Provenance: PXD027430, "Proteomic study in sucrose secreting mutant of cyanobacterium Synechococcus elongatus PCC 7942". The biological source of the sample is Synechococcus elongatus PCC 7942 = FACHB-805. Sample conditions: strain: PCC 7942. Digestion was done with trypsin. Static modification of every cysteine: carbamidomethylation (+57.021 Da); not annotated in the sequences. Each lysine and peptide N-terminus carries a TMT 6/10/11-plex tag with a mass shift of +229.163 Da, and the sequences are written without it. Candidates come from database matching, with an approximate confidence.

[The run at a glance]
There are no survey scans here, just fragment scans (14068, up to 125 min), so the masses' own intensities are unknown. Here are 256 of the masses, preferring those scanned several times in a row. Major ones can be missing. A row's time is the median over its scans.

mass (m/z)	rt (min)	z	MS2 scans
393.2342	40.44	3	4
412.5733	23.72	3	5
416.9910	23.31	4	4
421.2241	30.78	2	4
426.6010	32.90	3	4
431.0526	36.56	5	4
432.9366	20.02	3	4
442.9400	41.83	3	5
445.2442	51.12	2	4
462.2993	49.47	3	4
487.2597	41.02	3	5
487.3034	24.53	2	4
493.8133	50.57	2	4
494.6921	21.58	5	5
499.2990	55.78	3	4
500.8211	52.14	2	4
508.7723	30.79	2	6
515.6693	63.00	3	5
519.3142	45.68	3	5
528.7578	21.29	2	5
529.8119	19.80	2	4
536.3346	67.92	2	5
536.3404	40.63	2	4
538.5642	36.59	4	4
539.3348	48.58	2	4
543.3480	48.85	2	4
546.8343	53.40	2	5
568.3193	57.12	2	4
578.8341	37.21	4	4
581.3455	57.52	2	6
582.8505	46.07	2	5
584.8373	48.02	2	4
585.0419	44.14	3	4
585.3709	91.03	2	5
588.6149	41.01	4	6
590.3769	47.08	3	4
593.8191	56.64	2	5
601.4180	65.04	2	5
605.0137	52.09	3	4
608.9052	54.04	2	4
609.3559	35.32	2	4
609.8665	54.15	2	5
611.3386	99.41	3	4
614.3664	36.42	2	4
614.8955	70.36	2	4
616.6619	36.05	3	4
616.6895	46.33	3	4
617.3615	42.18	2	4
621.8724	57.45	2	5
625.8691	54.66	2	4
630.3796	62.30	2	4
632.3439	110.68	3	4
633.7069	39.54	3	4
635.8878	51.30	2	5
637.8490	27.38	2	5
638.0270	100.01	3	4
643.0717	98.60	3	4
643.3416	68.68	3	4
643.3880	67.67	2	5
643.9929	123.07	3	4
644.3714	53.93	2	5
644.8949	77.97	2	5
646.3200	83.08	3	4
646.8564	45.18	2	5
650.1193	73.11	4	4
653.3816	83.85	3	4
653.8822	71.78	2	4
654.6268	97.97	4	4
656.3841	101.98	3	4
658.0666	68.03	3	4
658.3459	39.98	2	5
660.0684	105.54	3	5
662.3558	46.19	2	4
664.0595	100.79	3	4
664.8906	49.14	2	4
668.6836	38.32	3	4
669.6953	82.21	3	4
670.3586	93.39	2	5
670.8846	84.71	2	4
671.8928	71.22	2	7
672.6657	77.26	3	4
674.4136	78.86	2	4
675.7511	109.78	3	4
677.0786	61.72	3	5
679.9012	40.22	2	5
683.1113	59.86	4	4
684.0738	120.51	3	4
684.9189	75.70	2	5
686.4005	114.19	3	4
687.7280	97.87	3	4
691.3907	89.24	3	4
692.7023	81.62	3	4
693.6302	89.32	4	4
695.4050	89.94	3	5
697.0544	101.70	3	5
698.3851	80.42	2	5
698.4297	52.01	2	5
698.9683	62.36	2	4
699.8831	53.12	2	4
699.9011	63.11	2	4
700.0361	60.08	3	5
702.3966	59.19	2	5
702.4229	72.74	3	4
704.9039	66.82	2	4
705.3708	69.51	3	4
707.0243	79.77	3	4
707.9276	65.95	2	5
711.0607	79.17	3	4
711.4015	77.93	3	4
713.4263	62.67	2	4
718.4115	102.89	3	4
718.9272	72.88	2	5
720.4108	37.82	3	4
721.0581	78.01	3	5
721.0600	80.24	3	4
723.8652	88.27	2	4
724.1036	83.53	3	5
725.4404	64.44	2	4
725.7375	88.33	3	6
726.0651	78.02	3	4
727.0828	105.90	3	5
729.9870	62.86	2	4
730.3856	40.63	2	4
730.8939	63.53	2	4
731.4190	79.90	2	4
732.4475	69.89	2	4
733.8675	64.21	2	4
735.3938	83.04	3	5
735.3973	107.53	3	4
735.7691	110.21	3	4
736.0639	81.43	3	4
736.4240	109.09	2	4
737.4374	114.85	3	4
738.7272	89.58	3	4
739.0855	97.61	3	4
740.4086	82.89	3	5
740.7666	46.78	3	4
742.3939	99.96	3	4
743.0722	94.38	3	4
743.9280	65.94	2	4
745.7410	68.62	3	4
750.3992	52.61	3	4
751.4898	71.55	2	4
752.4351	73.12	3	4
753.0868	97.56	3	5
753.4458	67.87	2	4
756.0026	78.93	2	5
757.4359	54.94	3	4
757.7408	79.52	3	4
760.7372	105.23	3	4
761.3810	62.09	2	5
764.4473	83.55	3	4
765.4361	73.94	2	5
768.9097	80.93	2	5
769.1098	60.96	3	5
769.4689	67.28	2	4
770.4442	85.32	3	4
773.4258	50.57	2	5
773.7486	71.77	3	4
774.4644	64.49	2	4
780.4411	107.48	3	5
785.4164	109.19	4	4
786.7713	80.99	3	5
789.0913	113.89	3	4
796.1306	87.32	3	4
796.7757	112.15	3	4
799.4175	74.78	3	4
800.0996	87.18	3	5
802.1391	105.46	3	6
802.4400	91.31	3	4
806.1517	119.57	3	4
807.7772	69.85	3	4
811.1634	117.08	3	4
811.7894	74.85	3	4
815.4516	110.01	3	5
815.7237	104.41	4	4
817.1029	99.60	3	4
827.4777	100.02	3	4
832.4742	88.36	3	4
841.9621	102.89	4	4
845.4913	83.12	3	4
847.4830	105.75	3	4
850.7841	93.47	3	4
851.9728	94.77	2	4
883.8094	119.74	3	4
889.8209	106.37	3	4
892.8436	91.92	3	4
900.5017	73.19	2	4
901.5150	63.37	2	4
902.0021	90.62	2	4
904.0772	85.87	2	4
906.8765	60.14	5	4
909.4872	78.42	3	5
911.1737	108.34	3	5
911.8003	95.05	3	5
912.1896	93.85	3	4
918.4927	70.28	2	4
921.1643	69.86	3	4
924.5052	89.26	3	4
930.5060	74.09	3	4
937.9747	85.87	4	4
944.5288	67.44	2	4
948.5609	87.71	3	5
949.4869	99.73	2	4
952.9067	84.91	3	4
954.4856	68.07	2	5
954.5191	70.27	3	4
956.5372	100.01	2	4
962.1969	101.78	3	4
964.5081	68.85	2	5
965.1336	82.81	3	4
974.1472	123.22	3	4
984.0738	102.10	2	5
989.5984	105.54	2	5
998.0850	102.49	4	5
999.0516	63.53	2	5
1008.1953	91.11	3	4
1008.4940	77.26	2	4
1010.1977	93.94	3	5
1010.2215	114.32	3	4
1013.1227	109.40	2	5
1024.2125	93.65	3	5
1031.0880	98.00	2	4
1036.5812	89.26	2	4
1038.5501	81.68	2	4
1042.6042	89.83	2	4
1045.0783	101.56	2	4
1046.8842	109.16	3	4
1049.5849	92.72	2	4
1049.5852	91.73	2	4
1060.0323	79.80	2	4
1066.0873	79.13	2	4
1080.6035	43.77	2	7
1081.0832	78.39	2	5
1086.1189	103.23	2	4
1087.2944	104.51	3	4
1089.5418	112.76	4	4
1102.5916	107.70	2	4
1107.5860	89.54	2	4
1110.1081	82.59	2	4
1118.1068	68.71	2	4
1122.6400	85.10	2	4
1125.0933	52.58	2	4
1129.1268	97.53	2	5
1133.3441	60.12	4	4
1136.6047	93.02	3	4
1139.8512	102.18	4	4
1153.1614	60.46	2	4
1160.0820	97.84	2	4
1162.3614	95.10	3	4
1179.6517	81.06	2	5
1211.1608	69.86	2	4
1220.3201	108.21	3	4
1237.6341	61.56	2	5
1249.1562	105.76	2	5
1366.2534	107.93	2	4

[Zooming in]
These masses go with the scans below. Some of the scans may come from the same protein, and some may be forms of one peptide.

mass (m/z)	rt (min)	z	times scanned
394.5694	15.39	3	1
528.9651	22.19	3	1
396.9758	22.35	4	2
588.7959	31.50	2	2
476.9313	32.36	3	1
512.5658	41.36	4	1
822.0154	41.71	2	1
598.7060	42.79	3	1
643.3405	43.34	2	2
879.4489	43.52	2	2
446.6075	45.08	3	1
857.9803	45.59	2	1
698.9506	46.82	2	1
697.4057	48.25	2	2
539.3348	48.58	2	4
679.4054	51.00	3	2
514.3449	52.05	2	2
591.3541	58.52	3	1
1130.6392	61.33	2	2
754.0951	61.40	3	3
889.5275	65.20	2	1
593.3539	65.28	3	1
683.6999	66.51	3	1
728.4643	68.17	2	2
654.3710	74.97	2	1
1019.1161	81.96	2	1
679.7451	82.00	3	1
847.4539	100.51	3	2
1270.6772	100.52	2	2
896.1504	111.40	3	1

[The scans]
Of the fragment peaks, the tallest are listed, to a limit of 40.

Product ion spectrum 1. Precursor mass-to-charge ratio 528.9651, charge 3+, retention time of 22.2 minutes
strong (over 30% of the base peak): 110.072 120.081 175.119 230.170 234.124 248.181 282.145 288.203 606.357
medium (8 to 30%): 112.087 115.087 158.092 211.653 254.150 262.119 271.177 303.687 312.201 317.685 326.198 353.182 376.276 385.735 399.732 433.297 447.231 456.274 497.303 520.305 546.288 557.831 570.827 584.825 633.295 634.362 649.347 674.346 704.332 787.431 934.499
Peak assignments:
175.119: y1 +R
288.203: y2 +L
546.288: y4 +EE
674.346: y5 +Q
787.431: y6 +L
934.499: y7 +F
326.198: b3^2 +RQH
399.732: b4^2 +F
456.274: b5^2 +L
520.305: b6^2 +Q
584.825: b7^2 +E
649.347: b8^2 +E
158.092: y1-17
271.177: y2-17
497.303: b2-17
634.362: b3-17
317.685: b3-17^2
110.072: immonium H
112.087: immonium R-17
120.081: immonium F
230.170: whole tag
Likeliest peptide: RQHFLQEELR
Conf.: confident
From: Gluconokinase (Synpcc7942_0148, Q31RY9)

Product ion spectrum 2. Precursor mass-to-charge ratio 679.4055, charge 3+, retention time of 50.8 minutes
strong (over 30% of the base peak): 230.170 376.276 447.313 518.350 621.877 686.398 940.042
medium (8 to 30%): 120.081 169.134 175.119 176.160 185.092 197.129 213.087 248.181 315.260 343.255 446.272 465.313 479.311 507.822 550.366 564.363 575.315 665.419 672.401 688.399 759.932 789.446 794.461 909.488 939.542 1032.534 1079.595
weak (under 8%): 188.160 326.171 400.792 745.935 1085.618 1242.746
Peak assignments:
376.276: y1 +K
447.313: y2 +A
518.350: y3 +A
665.419: y4 +F
794.461: y5 +E
909.488: y6 +D
1079.595: y8 +GL
343.255: b1 +I
479.311: b4^2 +KQE
507.822: b5^2 +G
564.363: b6^2 +L
1242.746: b7 +D
621.877: b7^2
686.398: b8^2 +E
759.932: b9^2 +F
315.260: a1
120.081: immonium F
230.170: whole tag
Likeliest peptide: IKQEGLDEFAAK
Conf.: confident
From: Fructose-1,6-bisphosphate aldolase (cbbA, Q8VW88)

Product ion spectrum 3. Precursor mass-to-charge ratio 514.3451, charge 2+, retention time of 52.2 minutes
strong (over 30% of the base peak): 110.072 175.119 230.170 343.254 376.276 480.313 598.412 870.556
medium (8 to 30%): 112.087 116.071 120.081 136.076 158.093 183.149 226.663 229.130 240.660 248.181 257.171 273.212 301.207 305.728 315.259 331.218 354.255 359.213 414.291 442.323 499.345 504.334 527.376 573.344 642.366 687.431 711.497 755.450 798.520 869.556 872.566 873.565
Peak assignments:
175.119: y1 +R
301.207: b1 +A
414.291: b2 +L
527.376: b3 +L
598.412: b4 +A
711.497: b5 +I
158.093: y1-17
229.130: y2-17
273.212: a1
112.087: immonium R-17
230.170: whole tag
Likeliest peptide: ALLAIAAR
Conf.: confident
From: Bifunctional pantoate ligase/cytidylate kinase (panC/cmk, Q31P38)

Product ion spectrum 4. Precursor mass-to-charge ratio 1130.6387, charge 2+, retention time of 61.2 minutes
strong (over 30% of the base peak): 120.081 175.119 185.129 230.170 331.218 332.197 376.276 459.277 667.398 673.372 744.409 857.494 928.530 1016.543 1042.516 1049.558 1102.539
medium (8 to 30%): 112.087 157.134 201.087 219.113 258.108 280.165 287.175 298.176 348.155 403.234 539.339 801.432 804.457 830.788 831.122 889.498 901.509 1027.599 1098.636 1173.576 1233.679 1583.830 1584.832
Peak assignments:
376.276: y1 +K
539.339: y2 +Y
667.398: y4 +GA
804.457: y5 +H
1049.558: y8 +GTS
1233.679: y10 +AI
901.509: y16^2
331.218: b1 +T
459.277: b2 +Q
673.372: b4 +VD
744.409: b5 +A
857.494: b6 +L
928.530: b7 +A
1027.599: b8 +V
1098.636: b9 +A
230.170: whole tag
Likeliest peptide: TQVDALAVAIGTSHGAYK
Conf.: confident
From: Fructose-1,6-bisphosphate aldolase (cbbA, Q8VW88)

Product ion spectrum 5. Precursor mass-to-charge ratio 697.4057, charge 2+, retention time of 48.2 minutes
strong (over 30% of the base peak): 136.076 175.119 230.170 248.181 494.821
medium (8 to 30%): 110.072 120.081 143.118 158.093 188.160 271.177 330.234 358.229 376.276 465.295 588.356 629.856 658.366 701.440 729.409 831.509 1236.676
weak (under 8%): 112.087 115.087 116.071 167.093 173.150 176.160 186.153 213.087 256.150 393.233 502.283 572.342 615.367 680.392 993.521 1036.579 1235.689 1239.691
Peak assignments:
175.119: y1 +R
1036.579: y9
358.229: b1 +Q
502.283: b3 +SG
615.367: b4 +L
729.409: b5 +N
993.521: b7 +YT
158.093: y1-17
271.177: y2-17
330.234: a1
112.087: immonium R-17
136.076: immonium Y
230.170: whole tag
Likeliest peptide: QSGLNYTILR
Conf.: confident
From: Chaperon-like protein for quinone binding in photosystem II (Synpcc7942_2425, Q31KG4)

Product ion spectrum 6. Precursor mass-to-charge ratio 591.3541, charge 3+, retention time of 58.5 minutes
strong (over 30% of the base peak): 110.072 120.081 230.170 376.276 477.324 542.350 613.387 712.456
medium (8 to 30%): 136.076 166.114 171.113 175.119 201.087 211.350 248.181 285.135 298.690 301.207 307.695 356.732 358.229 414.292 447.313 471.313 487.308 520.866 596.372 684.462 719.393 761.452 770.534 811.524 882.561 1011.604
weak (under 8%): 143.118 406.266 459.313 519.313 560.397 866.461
Peak assignments:
376.276: y1 +K
477.324: y2 +T
307.695: y3^2 +H
761.452: y4 +F
358.229: b1 +Q
471.313: b2 +L
542.350: b3 +A
613.387: b4 +A
712.456: b5 +V
811.524: b6 +V
882.561: b7 +A
1011.604: b8 +E
459.313: y2-18
596.372: y3-18
298.690: y3-18^2
684.462: a5
143.118: internal AV-28
171.113: internal AV
201.087: internal AE
285.135: internal FH
110.072: immonium H
120.081: immonium F
230.170: whole tag
Likeliest peptide: QLAAVVAEFHTK
Conf.: confident
From: Gluconokinase (Synpcc7942_0148, Q31RY9)

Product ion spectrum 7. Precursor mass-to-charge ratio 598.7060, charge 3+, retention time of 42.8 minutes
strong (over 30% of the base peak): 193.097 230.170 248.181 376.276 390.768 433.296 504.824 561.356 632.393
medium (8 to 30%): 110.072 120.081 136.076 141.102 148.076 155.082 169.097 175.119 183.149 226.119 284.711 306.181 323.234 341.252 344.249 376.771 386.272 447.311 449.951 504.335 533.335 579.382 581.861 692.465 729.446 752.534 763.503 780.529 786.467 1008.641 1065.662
Peak assignments:
376.276: y1 +K
433.296: y2 +G
504.335: y3 +A
561.356: y4 +G
632.393: y5 +A
729.446: y6 +P
786.467: y7 +G
386.272: b1 +R
780.529: b5
390.768: b5^2
447.311: b6^2 +I
1008.641: b7 +D
504.824: b7^2
1065.662: b8 +G
533.335: b8^2
581.861: b9^2 +P
579.382: b3-17
692.465: b4-17
763.503: b5-17
752.534: a5
141.102: internal PA-28
155.082: internal GP
169.097: internal PA
226.119: internal GPA
230.170: whole tag
Likeliest peptide: RPIIAIDGPAGAGK
Conf.: confident
From: Bifunctional pantoate ligase/cytidylate kinase (panC/cmk, Q31P38)

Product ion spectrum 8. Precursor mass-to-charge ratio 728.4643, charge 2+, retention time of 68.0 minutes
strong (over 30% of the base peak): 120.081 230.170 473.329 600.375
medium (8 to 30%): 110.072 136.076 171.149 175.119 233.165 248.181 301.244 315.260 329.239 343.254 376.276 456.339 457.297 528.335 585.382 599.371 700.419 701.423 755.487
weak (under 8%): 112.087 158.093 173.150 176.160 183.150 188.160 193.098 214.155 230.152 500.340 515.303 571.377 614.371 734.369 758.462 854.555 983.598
Peak assignments:
376.276: y1 +K
473.329: y2 +P
758.462: y5 +GVE
343.254: b1 +L
456.339: b2 +L
585.382: b3 +E
755.487: b5 +LG
854.555: b6 +V
983.598: b7 +E
315.260: a1
230.170: whole tag
Likeliest peptide: LLELGVEPK
Conf.: confident
From: Uncharacterized protein (Synpcc7942_2507, Q31K82)

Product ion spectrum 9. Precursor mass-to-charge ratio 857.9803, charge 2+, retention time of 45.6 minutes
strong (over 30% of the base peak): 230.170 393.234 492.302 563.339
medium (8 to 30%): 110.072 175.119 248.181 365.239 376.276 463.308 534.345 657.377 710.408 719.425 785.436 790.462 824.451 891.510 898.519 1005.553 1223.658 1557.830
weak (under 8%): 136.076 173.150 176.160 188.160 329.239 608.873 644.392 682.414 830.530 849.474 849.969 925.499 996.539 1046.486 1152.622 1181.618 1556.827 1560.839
Peak assignments:
376.276: y1 +K
463.308: y2 +S
534.345: y3 +A
719.425: y5 +GQ
790.462: y6 +A
891.510: y7 +T
1005.553: y8 +N
1152.622: y9 +F
1223.658: y10 +A
393.234: b1 +Y
492.302: b2 +V
563.339: b3 +A
710.408: b4 +F
824.451: b5 +N
925.499: b6 +T
996.539: b7 +A
1181.618: b9 +GQ
644.392: y4-18
365.239: a1
682.414: a4
849.474: parent-17^2
136.076: immonium Y
230.170: whole tag
849.969: parent-17^2 isotope
Likeliest peptide: YVAFNTAGQASK
Conf.: confident
From: Fructose-1,6-bisphosphate aldolase (cbbA, Q8VW88)

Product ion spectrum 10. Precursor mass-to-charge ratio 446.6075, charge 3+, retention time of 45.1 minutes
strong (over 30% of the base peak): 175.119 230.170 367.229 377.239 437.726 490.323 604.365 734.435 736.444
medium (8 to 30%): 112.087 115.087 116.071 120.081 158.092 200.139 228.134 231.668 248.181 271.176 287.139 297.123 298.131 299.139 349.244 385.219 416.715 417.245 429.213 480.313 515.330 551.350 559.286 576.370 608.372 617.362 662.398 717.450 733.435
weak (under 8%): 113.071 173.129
Peak assignments:
175.119: y1 +R
417.245: y3 +LE
617.362: y5 +SL
367.229: b1 +H
480.313: b2 +L
551.350: b3 +A
608.372: b4 +G
158.092: y1-17
112.087: immonium R-17
230.170: whole tag
Likeliest peptide: HLAGISLLER
Conf.: confident
From: Gluconokinase (Synpcc7942_0148, Q31RY9)

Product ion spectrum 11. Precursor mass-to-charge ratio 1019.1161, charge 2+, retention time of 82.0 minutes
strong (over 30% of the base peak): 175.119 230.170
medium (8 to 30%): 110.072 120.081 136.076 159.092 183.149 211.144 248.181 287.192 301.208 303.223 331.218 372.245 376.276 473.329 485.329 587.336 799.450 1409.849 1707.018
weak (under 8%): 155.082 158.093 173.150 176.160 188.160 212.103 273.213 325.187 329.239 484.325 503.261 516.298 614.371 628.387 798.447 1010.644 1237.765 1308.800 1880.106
Peak assignments:
175.119: y1 +R
484.325: y4 +PLV
1010.644: y10
1237.765: y12 +QV
1308.800: y13 +A
1409.849: y14 +T
1707.018: y17 +PTV
331.218: b1 +T
628.387: b4 +PTV
158.093: y1-17
303.223: a1
230.170: whole tag
Likeliest peptide: TPTVTAQVSAIAALPLVR
Conf.: probable
From: Bifunctional pantoate ligase/cytidylate kinase (panC/cmk, Q31P38)
Further peaks fit a co-eluting peptide: AAIEQGLLLVPAGAEVVR (2+), giving b2 372.245, b3 485.329, b4 614.371, y8 798.447, b6 799.450

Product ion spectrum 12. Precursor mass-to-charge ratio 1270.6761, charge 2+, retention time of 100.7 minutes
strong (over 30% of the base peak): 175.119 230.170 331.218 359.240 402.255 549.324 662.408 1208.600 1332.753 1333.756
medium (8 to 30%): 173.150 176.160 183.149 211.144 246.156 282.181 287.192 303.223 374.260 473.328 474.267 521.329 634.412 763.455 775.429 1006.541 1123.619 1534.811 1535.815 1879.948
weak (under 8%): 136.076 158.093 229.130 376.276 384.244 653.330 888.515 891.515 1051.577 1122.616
Peak assignments:
175.119: y1 +R
246.156: y2 +A
359.240: y3 +I
474.267: y4 +D
775.429: y7 +STL
888.515: y8 +L
1051.577: y9 +Y
1122.616: y10 +A
1332.753: y12 +PI
1534.811: y14 +SD
331.218: b1 +T
402.255: b2 +A
549.324: b3 +F
662.408: b4 +I
763.455: b5 +T
891.515: b6 +Q
1006.541: b7 +D
1208.600: b9 +SD
158.093: y1-17
229.130: y2-17
384.244: b2-18
303.223: a1
374.260: a2
521.329: a3
634.412: a4
183.149: internal PI-28
211.144: internal PI
282.181: internal PIA
136.076: immonium Y
230.170: whole tag
1123.619: y10 isotope
1333.756: y12 isotope
1535.815: y14 isotope
Likeliest peptide: TAFITQDSDPIAYLSTLDIAR
Conf.: confident
From: Chaperon-like protein for quinone binding in photosystem II (Synpcc7942_2425, Q31KG4)

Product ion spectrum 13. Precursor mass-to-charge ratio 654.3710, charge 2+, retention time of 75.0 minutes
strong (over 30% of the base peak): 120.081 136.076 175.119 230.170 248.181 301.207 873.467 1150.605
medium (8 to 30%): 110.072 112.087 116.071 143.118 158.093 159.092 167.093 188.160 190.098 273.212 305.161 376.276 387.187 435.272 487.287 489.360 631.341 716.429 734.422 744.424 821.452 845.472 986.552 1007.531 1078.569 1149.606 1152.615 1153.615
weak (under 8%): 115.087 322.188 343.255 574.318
Peak assignments:
175.119: y1 +R
322.188: y2 +F
435.272: y3 +I
734.422: y6 +GLE
821.452: y7 +S
1007.531: y8 +W
301.207: b1 +A
487.287: b2 +W
574.318: b3 +S
631.341: b4 +G
744.424: b5 +L
873.467: b6 +E
986.552: b7 +I
158.093: y1-17
305.161: y2-17
273.212: a1
716.429: a5
845.472: a6
387.187: internal SGLE
112.087: immonium R-17
120.081: immonium F
159.092: immonium W
230.170: whole tag
Likeliest peptide: AWSGLEIFR
Conf.: confident
From: Chaperon-like protein for quinone binding in photosystem II (Synpcc7942_2425, Q31KG4)

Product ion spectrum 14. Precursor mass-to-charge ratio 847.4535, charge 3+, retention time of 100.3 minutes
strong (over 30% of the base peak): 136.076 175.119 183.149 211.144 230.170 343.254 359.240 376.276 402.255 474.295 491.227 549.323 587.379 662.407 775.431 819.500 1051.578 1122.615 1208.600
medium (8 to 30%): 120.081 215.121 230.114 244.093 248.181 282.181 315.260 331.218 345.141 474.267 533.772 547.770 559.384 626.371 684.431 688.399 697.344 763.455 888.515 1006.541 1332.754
Same neutral mass as scan 12, in a different charge state and at about the same time. The peaks in common include that scan's y1, y3, y4, y7, y8, y9, y10 and y12.
Peak assignments:
175.119: y1 +R
359.240: y3 +IA
474.267: y4 +D
688.399: y6 +TL
775.431: y7 +S
888.515: y8 +L
1051.578: y9 +Y
1122.615: y10 +A
1332.754: y12 +PI
331.218: b1 +T
402.255: b2 +A
549.323: b3 +F
662.407: b4 +I
763.455: b5 +T
1006.541: b7 +QD
1208.600: b9 +SD
183.149: internal PI-28
211.144: internal PI
230.114: internal TQ
244.093: internal QD
282.181: internal PIA
345.141: internal TQD
120.081: immonium F
136.076: immonium Y
230.170: whole tag
Likeliest peptide: TAFITQDSDPIAYLSTLDIAR
Conf.: confident
From: Chaperon-like protein for quinone binding in photosystem II (Synpcc7942_2425, Q31KG4)

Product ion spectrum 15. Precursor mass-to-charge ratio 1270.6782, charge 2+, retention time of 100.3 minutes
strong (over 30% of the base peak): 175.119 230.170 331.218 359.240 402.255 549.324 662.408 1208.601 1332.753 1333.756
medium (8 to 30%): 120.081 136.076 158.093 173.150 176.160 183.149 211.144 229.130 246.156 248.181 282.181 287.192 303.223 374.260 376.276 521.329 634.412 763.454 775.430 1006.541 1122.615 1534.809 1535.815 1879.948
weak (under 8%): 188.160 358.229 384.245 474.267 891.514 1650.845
Same neutral mass as scan 14, at another charge and at about the same time. The peaks in common include scan 14's b7, b9, y1, y3, y4, y7, y10 and y12.
Peak assignments:
175.119: y1 +R
246.156: y2 +A
359.240: y3 +I
474.267: y4 +D
775.430: y7 +STL
1122.615: y10 +AYL
1332.753: y12 +PI
1534.809: y14 +SD
331.218: b1 +T
402.255: b2 +A
549.324: b3 +F
662.408: b4 +I
763.454: b5 +T
891.514: b6 +Q
1006.541: b7 +D
1208.601: b9 +SD
158.093: y1-17
229.130: y2-17
384.245: b2-18
303.223: a1
374.260: a2
521.329: a3
634.412: a4
183.149: internal PI-28
211.144: internal PI
282.181: internal PIA
120.081: immonium F
136.076: immonium Y
230.170: whole tag
1333.756: y12 isotope
1535.815: y14 isotope
Likeliest peptide: TAFITQDSDPIAYLSTLDIAR
Conf.: confident
From: Chaperon-like protein for quinone binding in photosystem II (Synpcc7942_2425, Q31KG4)

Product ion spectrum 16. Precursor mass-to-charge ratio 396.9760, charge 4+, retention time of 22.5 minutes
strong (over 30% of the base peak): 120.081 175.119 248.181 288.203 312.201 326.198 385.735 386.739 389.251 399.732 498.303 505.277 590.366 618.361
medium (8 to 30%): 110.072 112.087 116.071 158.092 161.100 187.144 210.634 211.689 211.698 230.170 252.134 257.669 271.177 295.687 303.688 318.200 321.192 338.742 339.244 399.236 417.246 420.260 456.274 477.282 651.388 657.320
The same neutral mass as scan 1, at another charge and at about the same time. Shared peaks include scan 1's b3^2, b4^2, b5^2, y1 and y2.
Peak assignments:
175.119: y1 +R
288.203: y2 +L
417.246: y3 +E
257.669: b2^2 +RQ
651.388: b3 +H
326.198: b3^2
399.732: b4^2 +F
456.274: b5^2 +L
158.092: y1-17
271.177: y2-17
399.236: y3-18
657.320: y5-17
110.072: immonium H
112.087: immonium R-17
120.081: immonium F
230.170: whole tag
Likeliest peptide: RQHFLQEELR
Conf.: confident
From: Gluconokinase (Synpcc7942_0148, Q31RY9)

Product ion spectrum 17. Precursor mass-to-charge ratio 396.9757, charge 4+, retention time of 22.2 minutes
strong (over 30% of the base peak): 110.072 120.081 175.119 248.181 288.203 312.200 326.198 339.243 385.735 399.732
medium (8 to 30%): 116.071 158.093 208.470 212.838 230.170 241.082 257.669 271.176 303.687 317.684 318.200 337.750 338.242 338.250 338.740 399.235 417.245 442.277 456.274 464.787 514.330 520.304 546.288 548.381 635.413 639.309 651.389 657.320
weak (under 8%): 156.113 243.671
Same neutral mass as scan 1, at another charge and at about the same time. Shared peaks include that scan's b3^2, b4^2, b5^2, b6^2, y1, y2 and y4.
Peak assignments:
175.119: y1 +R
288.203: y2 +L
417.245: y3 +E
546.288: y4 +E
514.330: b2 +RQ
257.669: b2^2
651.389: b3 +H
326.198: b3^2
399.732: b4^2 +F
456.274: b5^2 +L
520.304: b6^2 +Q
158.093: y1-17
271.176: y2-17
399.235: y3-18
657.320: y5-17
317.684: b3-17^2
110.072: immonium H
120.081: immonium F
230.170: whole tag
Likeliest peptide: RQHFLQEELR
Conf.: confident
From: Gluconokinase (Synpcc7942_0148, Q31RY9)

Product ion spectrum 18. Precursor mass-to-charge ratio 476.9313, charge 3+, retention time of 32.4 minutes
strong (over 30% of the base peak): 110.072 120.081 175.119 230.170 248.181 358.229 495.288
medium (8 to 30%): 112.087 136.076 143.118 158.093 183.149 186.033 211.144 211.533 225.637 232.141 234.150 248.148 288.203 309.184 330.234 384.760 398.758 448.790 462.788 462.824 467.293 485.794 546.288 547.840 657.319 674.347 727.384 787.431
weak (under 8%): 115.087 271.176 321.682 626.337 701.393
Against scan 1, the neutral mass is about 156.10 Da lighter. Recurring here: that scan's y1, y2, y4, y5 and y6. Moved by the same mass, divided by the ion's charge: that scan's b3^2 to 248.148 (b2^2 here), b4^2 to 321.682 (b3^2 here).
Peak assignments:
175.119: y1 +R
288.203: y2 +L
546.288: y4 +EE
674.347: y5 +Q
787.431: y6 +L
358.229: b1 +Q
495.288: b2 +H
248.148: b2^2
321.682: b3^2 +F
158.093: y1-17
271.176: y2-17
657.319: y5-17
330.234: a1
467.293: a2
110.072: immonium H
112.087: immonium R-17
120.081: immonium F
230.170: whole tag
Likeliest peptide: QHFLQEELR
Conf.: confident
From: Gluconokinase (Synpcc7942_0148, Q31RY9)

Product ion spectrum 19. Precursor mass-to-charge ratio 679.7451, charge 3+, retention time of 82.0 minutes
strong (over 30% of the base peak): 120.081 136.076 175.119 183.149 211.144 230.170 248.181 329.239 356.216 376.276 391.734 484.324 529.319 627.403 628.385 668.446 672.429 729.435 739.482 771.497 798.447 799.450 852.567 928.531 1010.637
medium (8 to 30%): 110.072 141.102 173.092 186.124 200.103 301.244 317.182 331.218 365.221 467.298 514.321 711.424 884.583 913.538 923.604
Same neutral mass as scan 11, at another charge and at about the same time. Recurring here: scan 11's b1, b4, y1, y4 and y10.
Peak assignments:
175.119: y1 +R
484.324: y4 +PLV
668.446: y6 +AL
739.482: y7 +A
852.567: y8 +I
923.604: y9 +A
1010.637: y10 +S
331.218: b1 +T
529.319: b3 +PT
628.385: b4 +V
729.435: b5 +T
928.531: b7 +AQ
467.298: y4-17
711.424: b5-18
230.170: whole tag
Likeliest peptide: TPTVTAQVSAIAALPLVR
Conf.: confident
From: Bifunctional pantoate ligase/cytidylate kinase (panC/cmk, Q31P38)

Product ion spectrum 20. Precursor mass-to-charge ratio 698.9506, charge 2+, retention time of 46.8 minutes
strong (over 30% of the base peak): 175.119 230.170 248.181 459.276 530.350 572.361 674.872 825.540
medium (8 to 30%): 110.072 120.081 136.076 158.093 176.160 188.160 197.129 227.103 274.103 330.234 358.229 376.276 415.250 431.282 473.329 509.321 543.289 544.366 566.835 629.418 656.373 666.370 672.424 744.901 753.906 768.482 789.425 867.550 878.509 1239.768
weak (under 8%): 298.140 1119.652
Peak assignments:
376.276: y1 +K
473.329: y2 +P
530.350: y3 +G
629.418: y4 +V
825.540: y6 +PV
358.229: b1 +Q
459.276: b2 +T
572.361: b3 +L
768.482: b5 +PV
867.550: b6 +V
330.234: a1
431.282: a2
544.366: a3
197.129: internal PV
230.170: whole tag
Likeliest peptide: QTLPVVGPK
Conf.: confident
From: Chaperon-like protein for quinone binding in photosystem II (Synpcc7942_2425, Q31KG4)

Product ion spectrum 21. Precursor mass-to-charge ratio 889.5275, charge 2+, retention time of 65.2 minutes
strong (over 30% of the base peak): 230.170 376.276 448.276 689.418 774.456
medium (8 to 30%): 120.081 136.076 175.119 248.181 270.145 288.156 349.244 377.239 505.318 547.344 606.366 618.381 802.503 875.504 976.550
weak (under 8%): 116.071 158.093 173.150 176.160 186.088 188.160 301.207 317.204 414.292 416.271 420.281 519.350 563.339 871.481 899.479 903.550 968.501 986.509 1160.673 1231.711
Peak assignments:
376.276: y1 +K
505.318: y2 +E
606.366: y3 +T
774.456: y5 +PA
875.504: y6 +T
976.550: y7 +T
1160.673: y9 +AL
1231.711: y10 +A
377.239: b1 +F
448.276: b2 +A
547.344: b3 +V
618.381: b4 +A
689.418: b5 +A
802.503: b6 +L
903.550: b7 +T
349.244: a1
420.281: a2
519.350: a3
270.145: internal TPA
120.081: immonium F
230.170: whole tag
Likeliest peptide: FAVAALTTPATEK
Conf.: confident
From: Chaperon-like protein for quinone binding in photosystem II (Synpcc7942_2425, Q31KG4)

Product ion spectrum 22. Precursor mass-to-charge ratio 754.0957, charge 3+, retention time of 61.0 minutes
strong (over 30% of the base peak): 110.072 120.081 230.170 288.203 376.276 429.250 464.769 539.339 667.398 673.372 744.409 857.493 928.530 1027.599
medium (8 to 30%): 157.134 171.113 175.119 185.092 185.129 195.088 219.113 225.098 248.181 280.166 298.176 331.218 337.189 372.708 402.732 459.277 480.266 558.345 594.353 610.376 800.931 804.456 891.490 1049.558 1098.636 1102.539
The same neutral mass as scan 4, at another charge and at about the same time. Shared peaks include that scan's b7, b8, b9, y1, y2, y4, y5 and y8.
Peak assignments:
376.276: y1 +K
539.339: y2 +Y
610.376: y3 +A
667.398: y4 +G
804.456: y5 +H
402.732: y5^2
891.490: y6 +S
1049.558: y8 +GT
331.218: b1 +T
459.277: b2 +Q
558.345: b3 +V
673.372: b4 +D
744.409: b5 +A
857.493: b6 +L
928.530: b7 +A
1027.599: b8 +V
1098.636: b9 +A
157.134: internal AL-28
171.113: internal AV
185.129: internal AL
195.088: internal HG
225.098: internal SH
110.072: immonium H
230.170: whole tag
Likeliest peptide: TQVDALAVAIGTSHGAYK
Conf.: confident
From: Fructose-1,6-bisphosphate aldolase (cbbA, Q8VW88)

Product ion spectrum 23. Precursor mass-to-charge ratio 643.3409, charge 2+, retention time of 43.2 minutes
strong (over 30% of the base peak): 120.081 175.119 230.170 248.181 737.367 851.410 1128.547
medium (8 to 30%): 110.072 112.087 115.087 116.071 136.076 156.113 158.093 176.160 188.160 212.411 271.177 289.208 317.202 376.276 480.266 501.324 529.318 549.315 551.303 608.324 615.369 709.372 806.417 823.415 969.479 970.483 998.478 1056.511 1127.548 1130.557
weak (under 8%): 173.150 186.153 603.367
Peak assignments:
175.119: y1 +R
549.315: y4 +NFL
806.417: y7 +AGE
969.479: y8 +Y
317.202: b1 +S
480.266: b2 +Y
551.303: b3 +A
608.324: b4 +G
737.367: b5 +E
851.410: b6 +N
998.478: b7 +F
158.093: y1-17
271.177: y2-17
289.208: a1
709.372: a5
823.415: a6
970.483: a7
112.087: immonium R-17
120.081: immonium F
136.076: immonium Y
230.170: whole tag
Likeliest peptide: SYAGENFLR
Conf.: confident
From: Fructose-1,6-bisphosphate aldolase (cbbA, Q8VW88)

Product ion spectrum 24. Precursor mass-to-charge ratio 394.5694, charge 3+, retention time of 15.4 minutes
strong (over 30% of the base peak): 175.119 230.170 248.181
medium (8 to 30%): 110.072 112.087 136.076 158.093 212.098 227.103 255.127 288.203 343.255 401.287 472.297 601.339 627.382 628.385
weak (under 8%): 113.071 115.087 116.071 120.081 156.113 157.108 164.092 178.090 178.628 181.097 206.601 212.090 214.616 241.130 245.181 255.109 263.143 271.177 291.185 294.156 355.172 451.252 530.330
Peak assignments:
175.119: y1 +R
291.185: y4^2 +IHR
343.255: b1 +I
472.297: b2 +E
601.339: b3 +E
157.108: y1-18
158.093: y1-17
451.252: y3-17
110.072: immonium H
112.087: immonium R-17
230.170: whole tag
Likeliest peptide: IEEIHRR
Conf.: confident
From: Fructose-1,6-bisphosphate aldolase (cbbA, Q8VW88)

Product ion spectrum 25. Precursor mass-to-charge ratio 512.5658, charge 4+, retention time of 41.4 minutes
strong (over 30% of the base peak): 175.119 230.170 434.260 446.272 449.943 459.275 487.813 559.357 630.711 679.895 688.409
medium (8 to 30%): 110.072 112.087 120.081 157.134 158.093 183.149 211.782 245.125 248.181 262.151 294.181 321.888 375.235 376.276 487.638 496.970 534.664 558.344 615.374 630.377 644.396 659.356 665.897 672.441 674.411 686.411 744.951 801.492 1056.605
Peak assignments:
175.119: y1 +R
262.151: y2 +S
375.235: y3 +I
446.272: y4 +A
559.357: y5 +L
672.441: y6 +I
1056.605: y10
688.409: b8^2
459.275: b8^3
744.951: b9^2 +I
496.970: b9^3
534.664: b10^3 +L
558.344: b11^3 +A
158.093: y1-17
245.125: y2-17
487.813: b4-17^2
615.374: b7-17^2
679.895: b8-17^2
112.087: immonium R-17
120.081: immonium F
230.170: whole tag
Likeliest peptide: FTRKPTGEILAISR
Conf.: confident
From: Fructose-1,6-bisphosphate aldolase (cbbA, Q8VW88)

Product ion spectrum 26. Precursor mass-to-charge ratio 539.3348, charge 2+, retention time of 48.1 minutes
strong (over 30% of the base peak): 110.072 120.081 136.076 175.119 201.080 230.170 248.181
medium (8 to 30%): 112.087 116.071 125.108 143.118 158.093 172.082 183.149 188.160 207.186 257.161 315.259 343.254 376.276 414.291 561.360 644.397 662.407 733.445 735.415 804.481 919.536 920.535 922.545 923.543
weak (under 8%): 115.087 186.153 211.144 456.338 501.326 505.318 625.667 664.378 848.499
Peak assignments:
175.119: y1 +R
664.378: y6
735.415: y7 +A
343.254: b1 +L
414.291: b2 +A
561.360: b3 +F
662.407: b4 +T
733.445: b5 +A
804.481: b6 +A
158.093: y1-17
257.161: y2-17
644.397: b4-18
315.259: a1
112.087: immonium R-17
120.081: immonium F
230.170: whole tag
Likeliest peptide: LAFTAAVR
Conf.: confident
From: Fructose-1,6-bisphosphate aldolase (cbbA, Q8VW88)

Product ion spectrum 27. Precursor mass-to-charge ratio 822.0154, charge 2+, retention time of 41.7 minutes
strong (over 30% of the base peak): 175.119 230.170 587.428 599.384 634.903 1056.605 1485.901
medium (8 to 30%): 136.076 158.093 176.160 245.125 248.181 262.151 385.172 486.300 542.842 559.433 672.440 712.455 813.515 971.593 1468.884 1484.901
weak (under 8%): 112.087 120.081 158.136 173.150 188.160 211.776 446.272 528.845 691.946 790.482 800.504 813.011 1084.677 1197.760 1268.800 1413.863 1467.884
Relative to scan 25, the neutral mass is about 404.22 Da lighter. The peaks in common include that scan's y1, y2, y4, y6 and y10. Moved by the same mass, divided by the ion's charge: scan 25's b8^2 to 486.300 (b5^2 here), b9^2 to 542.842 (b6^2 here).
Peak assignments:
175.119: y1 +R
262.151: y2 +S
446.272: y4 +AI
672.440: y6 +IL
1056.605: y10
587.428: b1 +K
971.593: b5
486.300: b5^2
1084.677: b6 +I
542.842: b6^2
1197.760: b7 +L
599.384: b7^2
1268.800: b8 +A
634.903: b8^2
158.093: y1-17
245.125: y2-17
559.433: a1
813.011: parent-18^2
385.172: internal PTGE
112.087: immonium R-17
230.170: whole tag
813.515: parent-18^2 isotope
Likeliest peptide: KPTGEILAISR
Conf.: confident
From: Fructose-1,6-bisphosphate aldolase (cbbA, Q8VW88)

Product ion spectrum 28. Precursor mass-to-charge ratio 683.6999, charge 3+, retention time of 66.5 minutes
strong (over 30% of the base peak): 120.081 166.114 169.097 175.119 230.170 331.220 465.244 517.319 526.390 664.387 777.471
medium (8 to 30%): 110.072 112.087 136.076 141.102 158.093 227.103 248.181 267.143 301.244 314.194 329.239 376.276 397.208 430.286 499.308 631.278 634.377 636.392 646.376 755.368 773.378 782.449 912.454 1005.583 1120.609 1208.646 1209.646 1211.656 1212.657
Peak assignments:
175.119: y1 +R
331.220: y2 +R
166.114: y2^2
267.143: y4^2 +SD
465.244: y8^2
329.239: b1 +V
430.286: b2 +T
517.319: b3 +S
664.387: b4 +F
777.471: b5 +L
1005.583: b7 +LD
1120.609: b8 +D
158.093: y1-17
314.194: y2-17
631.278: y5-17
912.454: y8-17
499.308: b3-18
646.376: b4-18
301.244: a1
636.392: a4
141.102: internal PA-28
169.097: internal PA
397.208: internal DPAI
112.087: immonium R-17
120.081: immonium F
230.170: whole tag
Likeliest peptide: VTSFLLDDPAIDSDRR
Conf.: confident
From: Gluconokinase (Synpcc7942_0148, Q31RY9)

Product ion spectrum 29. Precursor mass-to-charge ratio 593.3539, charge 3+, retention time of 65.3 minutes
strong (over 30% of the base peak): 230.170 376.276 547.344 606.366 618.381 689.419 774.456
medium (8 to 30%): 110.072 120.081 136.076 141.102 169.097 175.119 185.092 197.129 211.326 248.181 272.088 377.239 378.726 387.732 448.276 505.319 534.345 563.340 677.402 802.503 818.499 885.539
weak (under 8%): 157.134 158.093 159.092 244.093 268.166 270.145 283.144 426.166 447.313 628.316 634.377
The same neutral mass as scan 21, in a different charge state and at about the same time. The peaks in common include scan 21's b3, b4, b5, b6, y1, y2, y3 and y5.
Peak assignments:
376.276: y1 +K
505.319: y2 +E
606.366: y3 +T
677.402: y4 +A
774.456: y5 +P
387.732: y5^2
377.239: b1 +F
448.276: b2 +A
547.344: b3 +V
618.381: b4 +A
689.419: b5 +A
802.503: b6 +L
378.726: y5-18^2
885.539: b7-18
141.102: internal PA-28
169.097: internal PA
270.145: internal TPA
120.081: immonium F
230.170: whole tag
Likeliest peptide: FAVAALTTPATEK
Conf.: confident
From: Chaperon-like protein for quinone binding in photosystem II (Synpcc7942_2425, Q31KG4)

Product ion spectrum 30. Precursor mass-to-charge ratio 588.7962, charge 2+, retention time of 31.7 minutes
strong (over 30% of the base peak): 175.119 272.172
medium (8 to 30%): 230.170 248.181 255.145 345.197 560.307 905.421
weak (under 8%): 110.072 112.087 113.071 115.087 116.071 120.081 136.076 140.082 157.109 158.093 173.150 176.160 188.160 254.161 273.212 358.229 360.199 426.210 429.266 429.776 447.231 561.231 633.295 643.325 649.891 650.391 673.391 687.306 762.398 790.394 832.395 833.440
Peak assignments:
175.119: y1 +R
272.172: y2 +P
832.395: y7
345.197: b1 +D
643.325: b4 +PSN
790.394: b5 +F
905.421: b6 +D
157.109: y1-18
158.093: y1-17
254.161: y2-18
255.145: y2-17
762.398: a5
561.231: internal PSNFD
112.087: immonium R-17
120.081: immonium F
230.170: whole tag
Likeliest peptide: DPSNFDPR
Conf.: confident
From: Fructose-1,6-bisphosphate aldolase (cbbA, Q8VW88)

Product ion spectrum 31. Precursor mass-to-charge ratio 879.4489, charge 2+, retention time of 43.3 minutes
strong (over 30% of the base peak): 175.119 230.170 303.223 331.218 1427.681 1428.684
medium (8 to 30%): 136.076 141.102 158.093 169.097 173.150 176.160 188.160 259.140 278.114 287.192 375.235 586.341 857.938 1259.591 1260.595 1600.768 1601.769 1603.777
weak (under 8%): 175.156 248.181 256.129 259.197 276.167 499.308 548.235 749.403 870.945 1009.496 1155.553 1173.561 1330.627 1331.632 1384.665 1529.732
Peak assignments:
175.119: y1 +R
276.167: y2 +T
375.235: y3 +V
1009.496: y8
1259.591: y10 +SY
1330.627: y11 +A
1427.681: y12 +P
331.218: b1 +T
499.308: b3 +PA
586.341: b4 +S
749.403: b5 +Y
1155.553: b8 +EYN
158.093: y1-17
259.140: y2-17
303.223: a1
141.102: internal PA-28
169.097: internal PA
256.129: internal PAS
278.114: internal YN
548.235: internal PASYE
136.076: immonium Y
230.170: whole tag
1260.595: y10 isotope
1331.632: y11 isotope
Likeliest peptide: TPASYEYNVEVTR
Conf.: confident
From: Fructose-1,6-bisphosphate aldolase (cbbA, Q8VW88)

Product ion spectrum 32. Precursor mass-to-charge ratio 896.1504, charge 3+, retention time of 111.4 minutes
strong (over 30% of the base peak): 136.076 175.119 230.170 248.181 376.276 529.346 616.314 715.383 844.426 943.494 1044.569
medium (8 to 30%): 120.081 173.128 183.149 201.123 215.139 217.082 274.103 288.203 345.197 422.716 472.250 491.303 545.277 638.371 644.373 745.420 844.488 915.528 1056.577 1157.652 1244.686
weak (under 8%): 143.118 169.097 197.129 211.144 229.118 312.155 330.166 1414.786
Peak assignments:
175.119: y1 +R
288.203: y2 +I
529.346: y4 +QI
644.373: y5 +D
745.420: y6 +T
844.488: y7 +V
915.528: y8 +A
1044.569: y9 +E
1157.652: y10 +I
1244.686: y11 +S
1414.786: y13 +GL
545.277: b3 +AED
616.314: b4 +A
715.383: b5 +V
844.426: b6 +E
943.494: b7 +V
1056.577: b8 +L
173.128: internal LS-28
197.129: internal LT-18
201.123: internal LS
215.139: internal LT
217.082: internal TD
229.118: internal VE
274.103: internal TDG
312.155: internal LTD-18
330.166: internal LTD
230.170: whole tag
Likeliest peptide: AEDAVEVLTDGLSIEAVTDQIIR
Conf.: confident
From: Bifunctional pantoate ligase/cytidylate kinase (panC/cmk, Q31P38)

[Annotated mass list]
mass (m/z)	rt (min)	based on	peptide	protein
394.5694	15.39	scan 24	IEEIHRR	cbbA
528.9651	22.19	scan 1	RQHFLQEELR	Gluconokinase (Q31RY9)
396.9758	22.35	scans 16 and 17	RQHFLQEELR	Gluconokinase (Q31RY9)
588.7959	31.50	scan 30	DPSNFDPR	cbbA
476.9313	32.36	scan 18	QHFLQEELR	Gluconokinase (Q31RY9)
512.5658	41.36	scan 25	FTRKPTGEILAISR	cbbA
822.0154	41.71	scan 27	KPTGEILAISR	cbbA
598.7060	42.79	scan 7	RPIIAIDGPAGAGK	panC/cmk
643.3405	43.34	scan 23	SYAGENFLR	cbbA
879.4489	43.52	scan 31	TPASYEYNVEVTR	cbbA
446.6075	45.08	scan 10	HLAGISLLER	Gluconokinase (Q31RY9)
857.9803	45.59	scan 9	YVAFNTAGQASK	cbbA
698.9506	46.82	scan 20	QTLPVVGPK	Chaperon-like protein for quinone binding in photosystem II (Q31KG4)
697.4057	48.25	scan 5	QSGLNYTILR	Chaperon-like protein for quinone binding in photosystem II (Q31KG4)
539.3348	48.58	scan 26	LAFTAAVR	cbbA
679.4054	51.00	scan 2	IKQEGLDEFAAK	cbbA
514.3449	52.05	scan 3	ALLAIAAR	panC/cmk
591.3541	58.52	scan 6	QLAAVVAEFHTK	Gluconokinase (Q31RY9)
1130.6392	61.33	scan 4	TQVDALAVAIGTSHGAYK	cbbA
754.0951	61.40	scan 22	TQVDALAVAIGTSHGAYK	cbbA
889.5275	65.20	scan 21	FAVAALTTPATEK	Chaperon-like protein for quinone binding in photosystem II (Q31KG4)
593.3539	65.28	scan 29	FAVAALTTPATEK	Chaperon-like protein for quinone binding in photosystem II (Q31KG4)
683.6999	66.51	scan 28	VTSFLLDDPAIDSDRR	Gluconokinase (Q31RY9)
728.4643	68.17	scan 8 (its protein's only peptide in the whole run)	LLELGVEPK	Uncharacterized protein (Q31K82) (rests on one peptide)
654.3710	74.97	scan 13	AWSGLEIFR	Chaperon-like protein for quinone binding in photosystem II (Q31KG4)
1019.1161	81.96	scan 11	TPTVTAQVSAIAALPLVR	panC/cmk
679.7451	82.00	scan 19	TPTVTAQVSAIAALPLVR	panC/cmk
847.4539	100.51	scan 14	TAFITQDSDPIAYLSTLDIAR	Chaperon-like protein for quinone binding in photosystem II (Q31KG4)
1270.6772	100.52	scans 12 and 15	TAFITQDSDPIAYLSTLDIAR	Chaperon-like protein for quinone binding in photosystem II (Q31KG4)
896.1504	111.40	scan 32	AEDAVEVLTDGLSIEAVTDQIIR	panC/cmk

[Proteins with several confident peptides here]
- Scans 1, 6, 10, 16, 17, 18 and 28: 5 peptides of Gluconokinase (Synpcc7942_0148, Q31RY9). These scans cover residues 64-73, 136-147, 304-319 and 380-389 of its 514 residues.
- Scans 2, 4, 9, 22, 23, 24, 25, 26, 27, 30 and 31: 10 peptides of Fructose-1,6-bisphosphate aldolase (cbbA, Q8VW88). These scans cover residues 55-63, 114-126, 185-223, 282-289, 295-302 and 320-343 of its 357 residues.
- Scans 3, 7, 11, 19 and 32: 4 peptides of Bifunctional pantoate ligase/cytidylate kinase (panC/cmk, Q31P38). These scans cover residues 260-267, 283-296, 376-393 and 479-501 of its 527 residues.
- Scans 5, 12, 13, 14, 15, 20, 21 and 29: 5 peptides of Chaperon-like protein for quinone binding in photosystem II (Synpcc7942_2425, Q31KG4). These scans cover residues 134-143 and 164-215 of its 320 residues.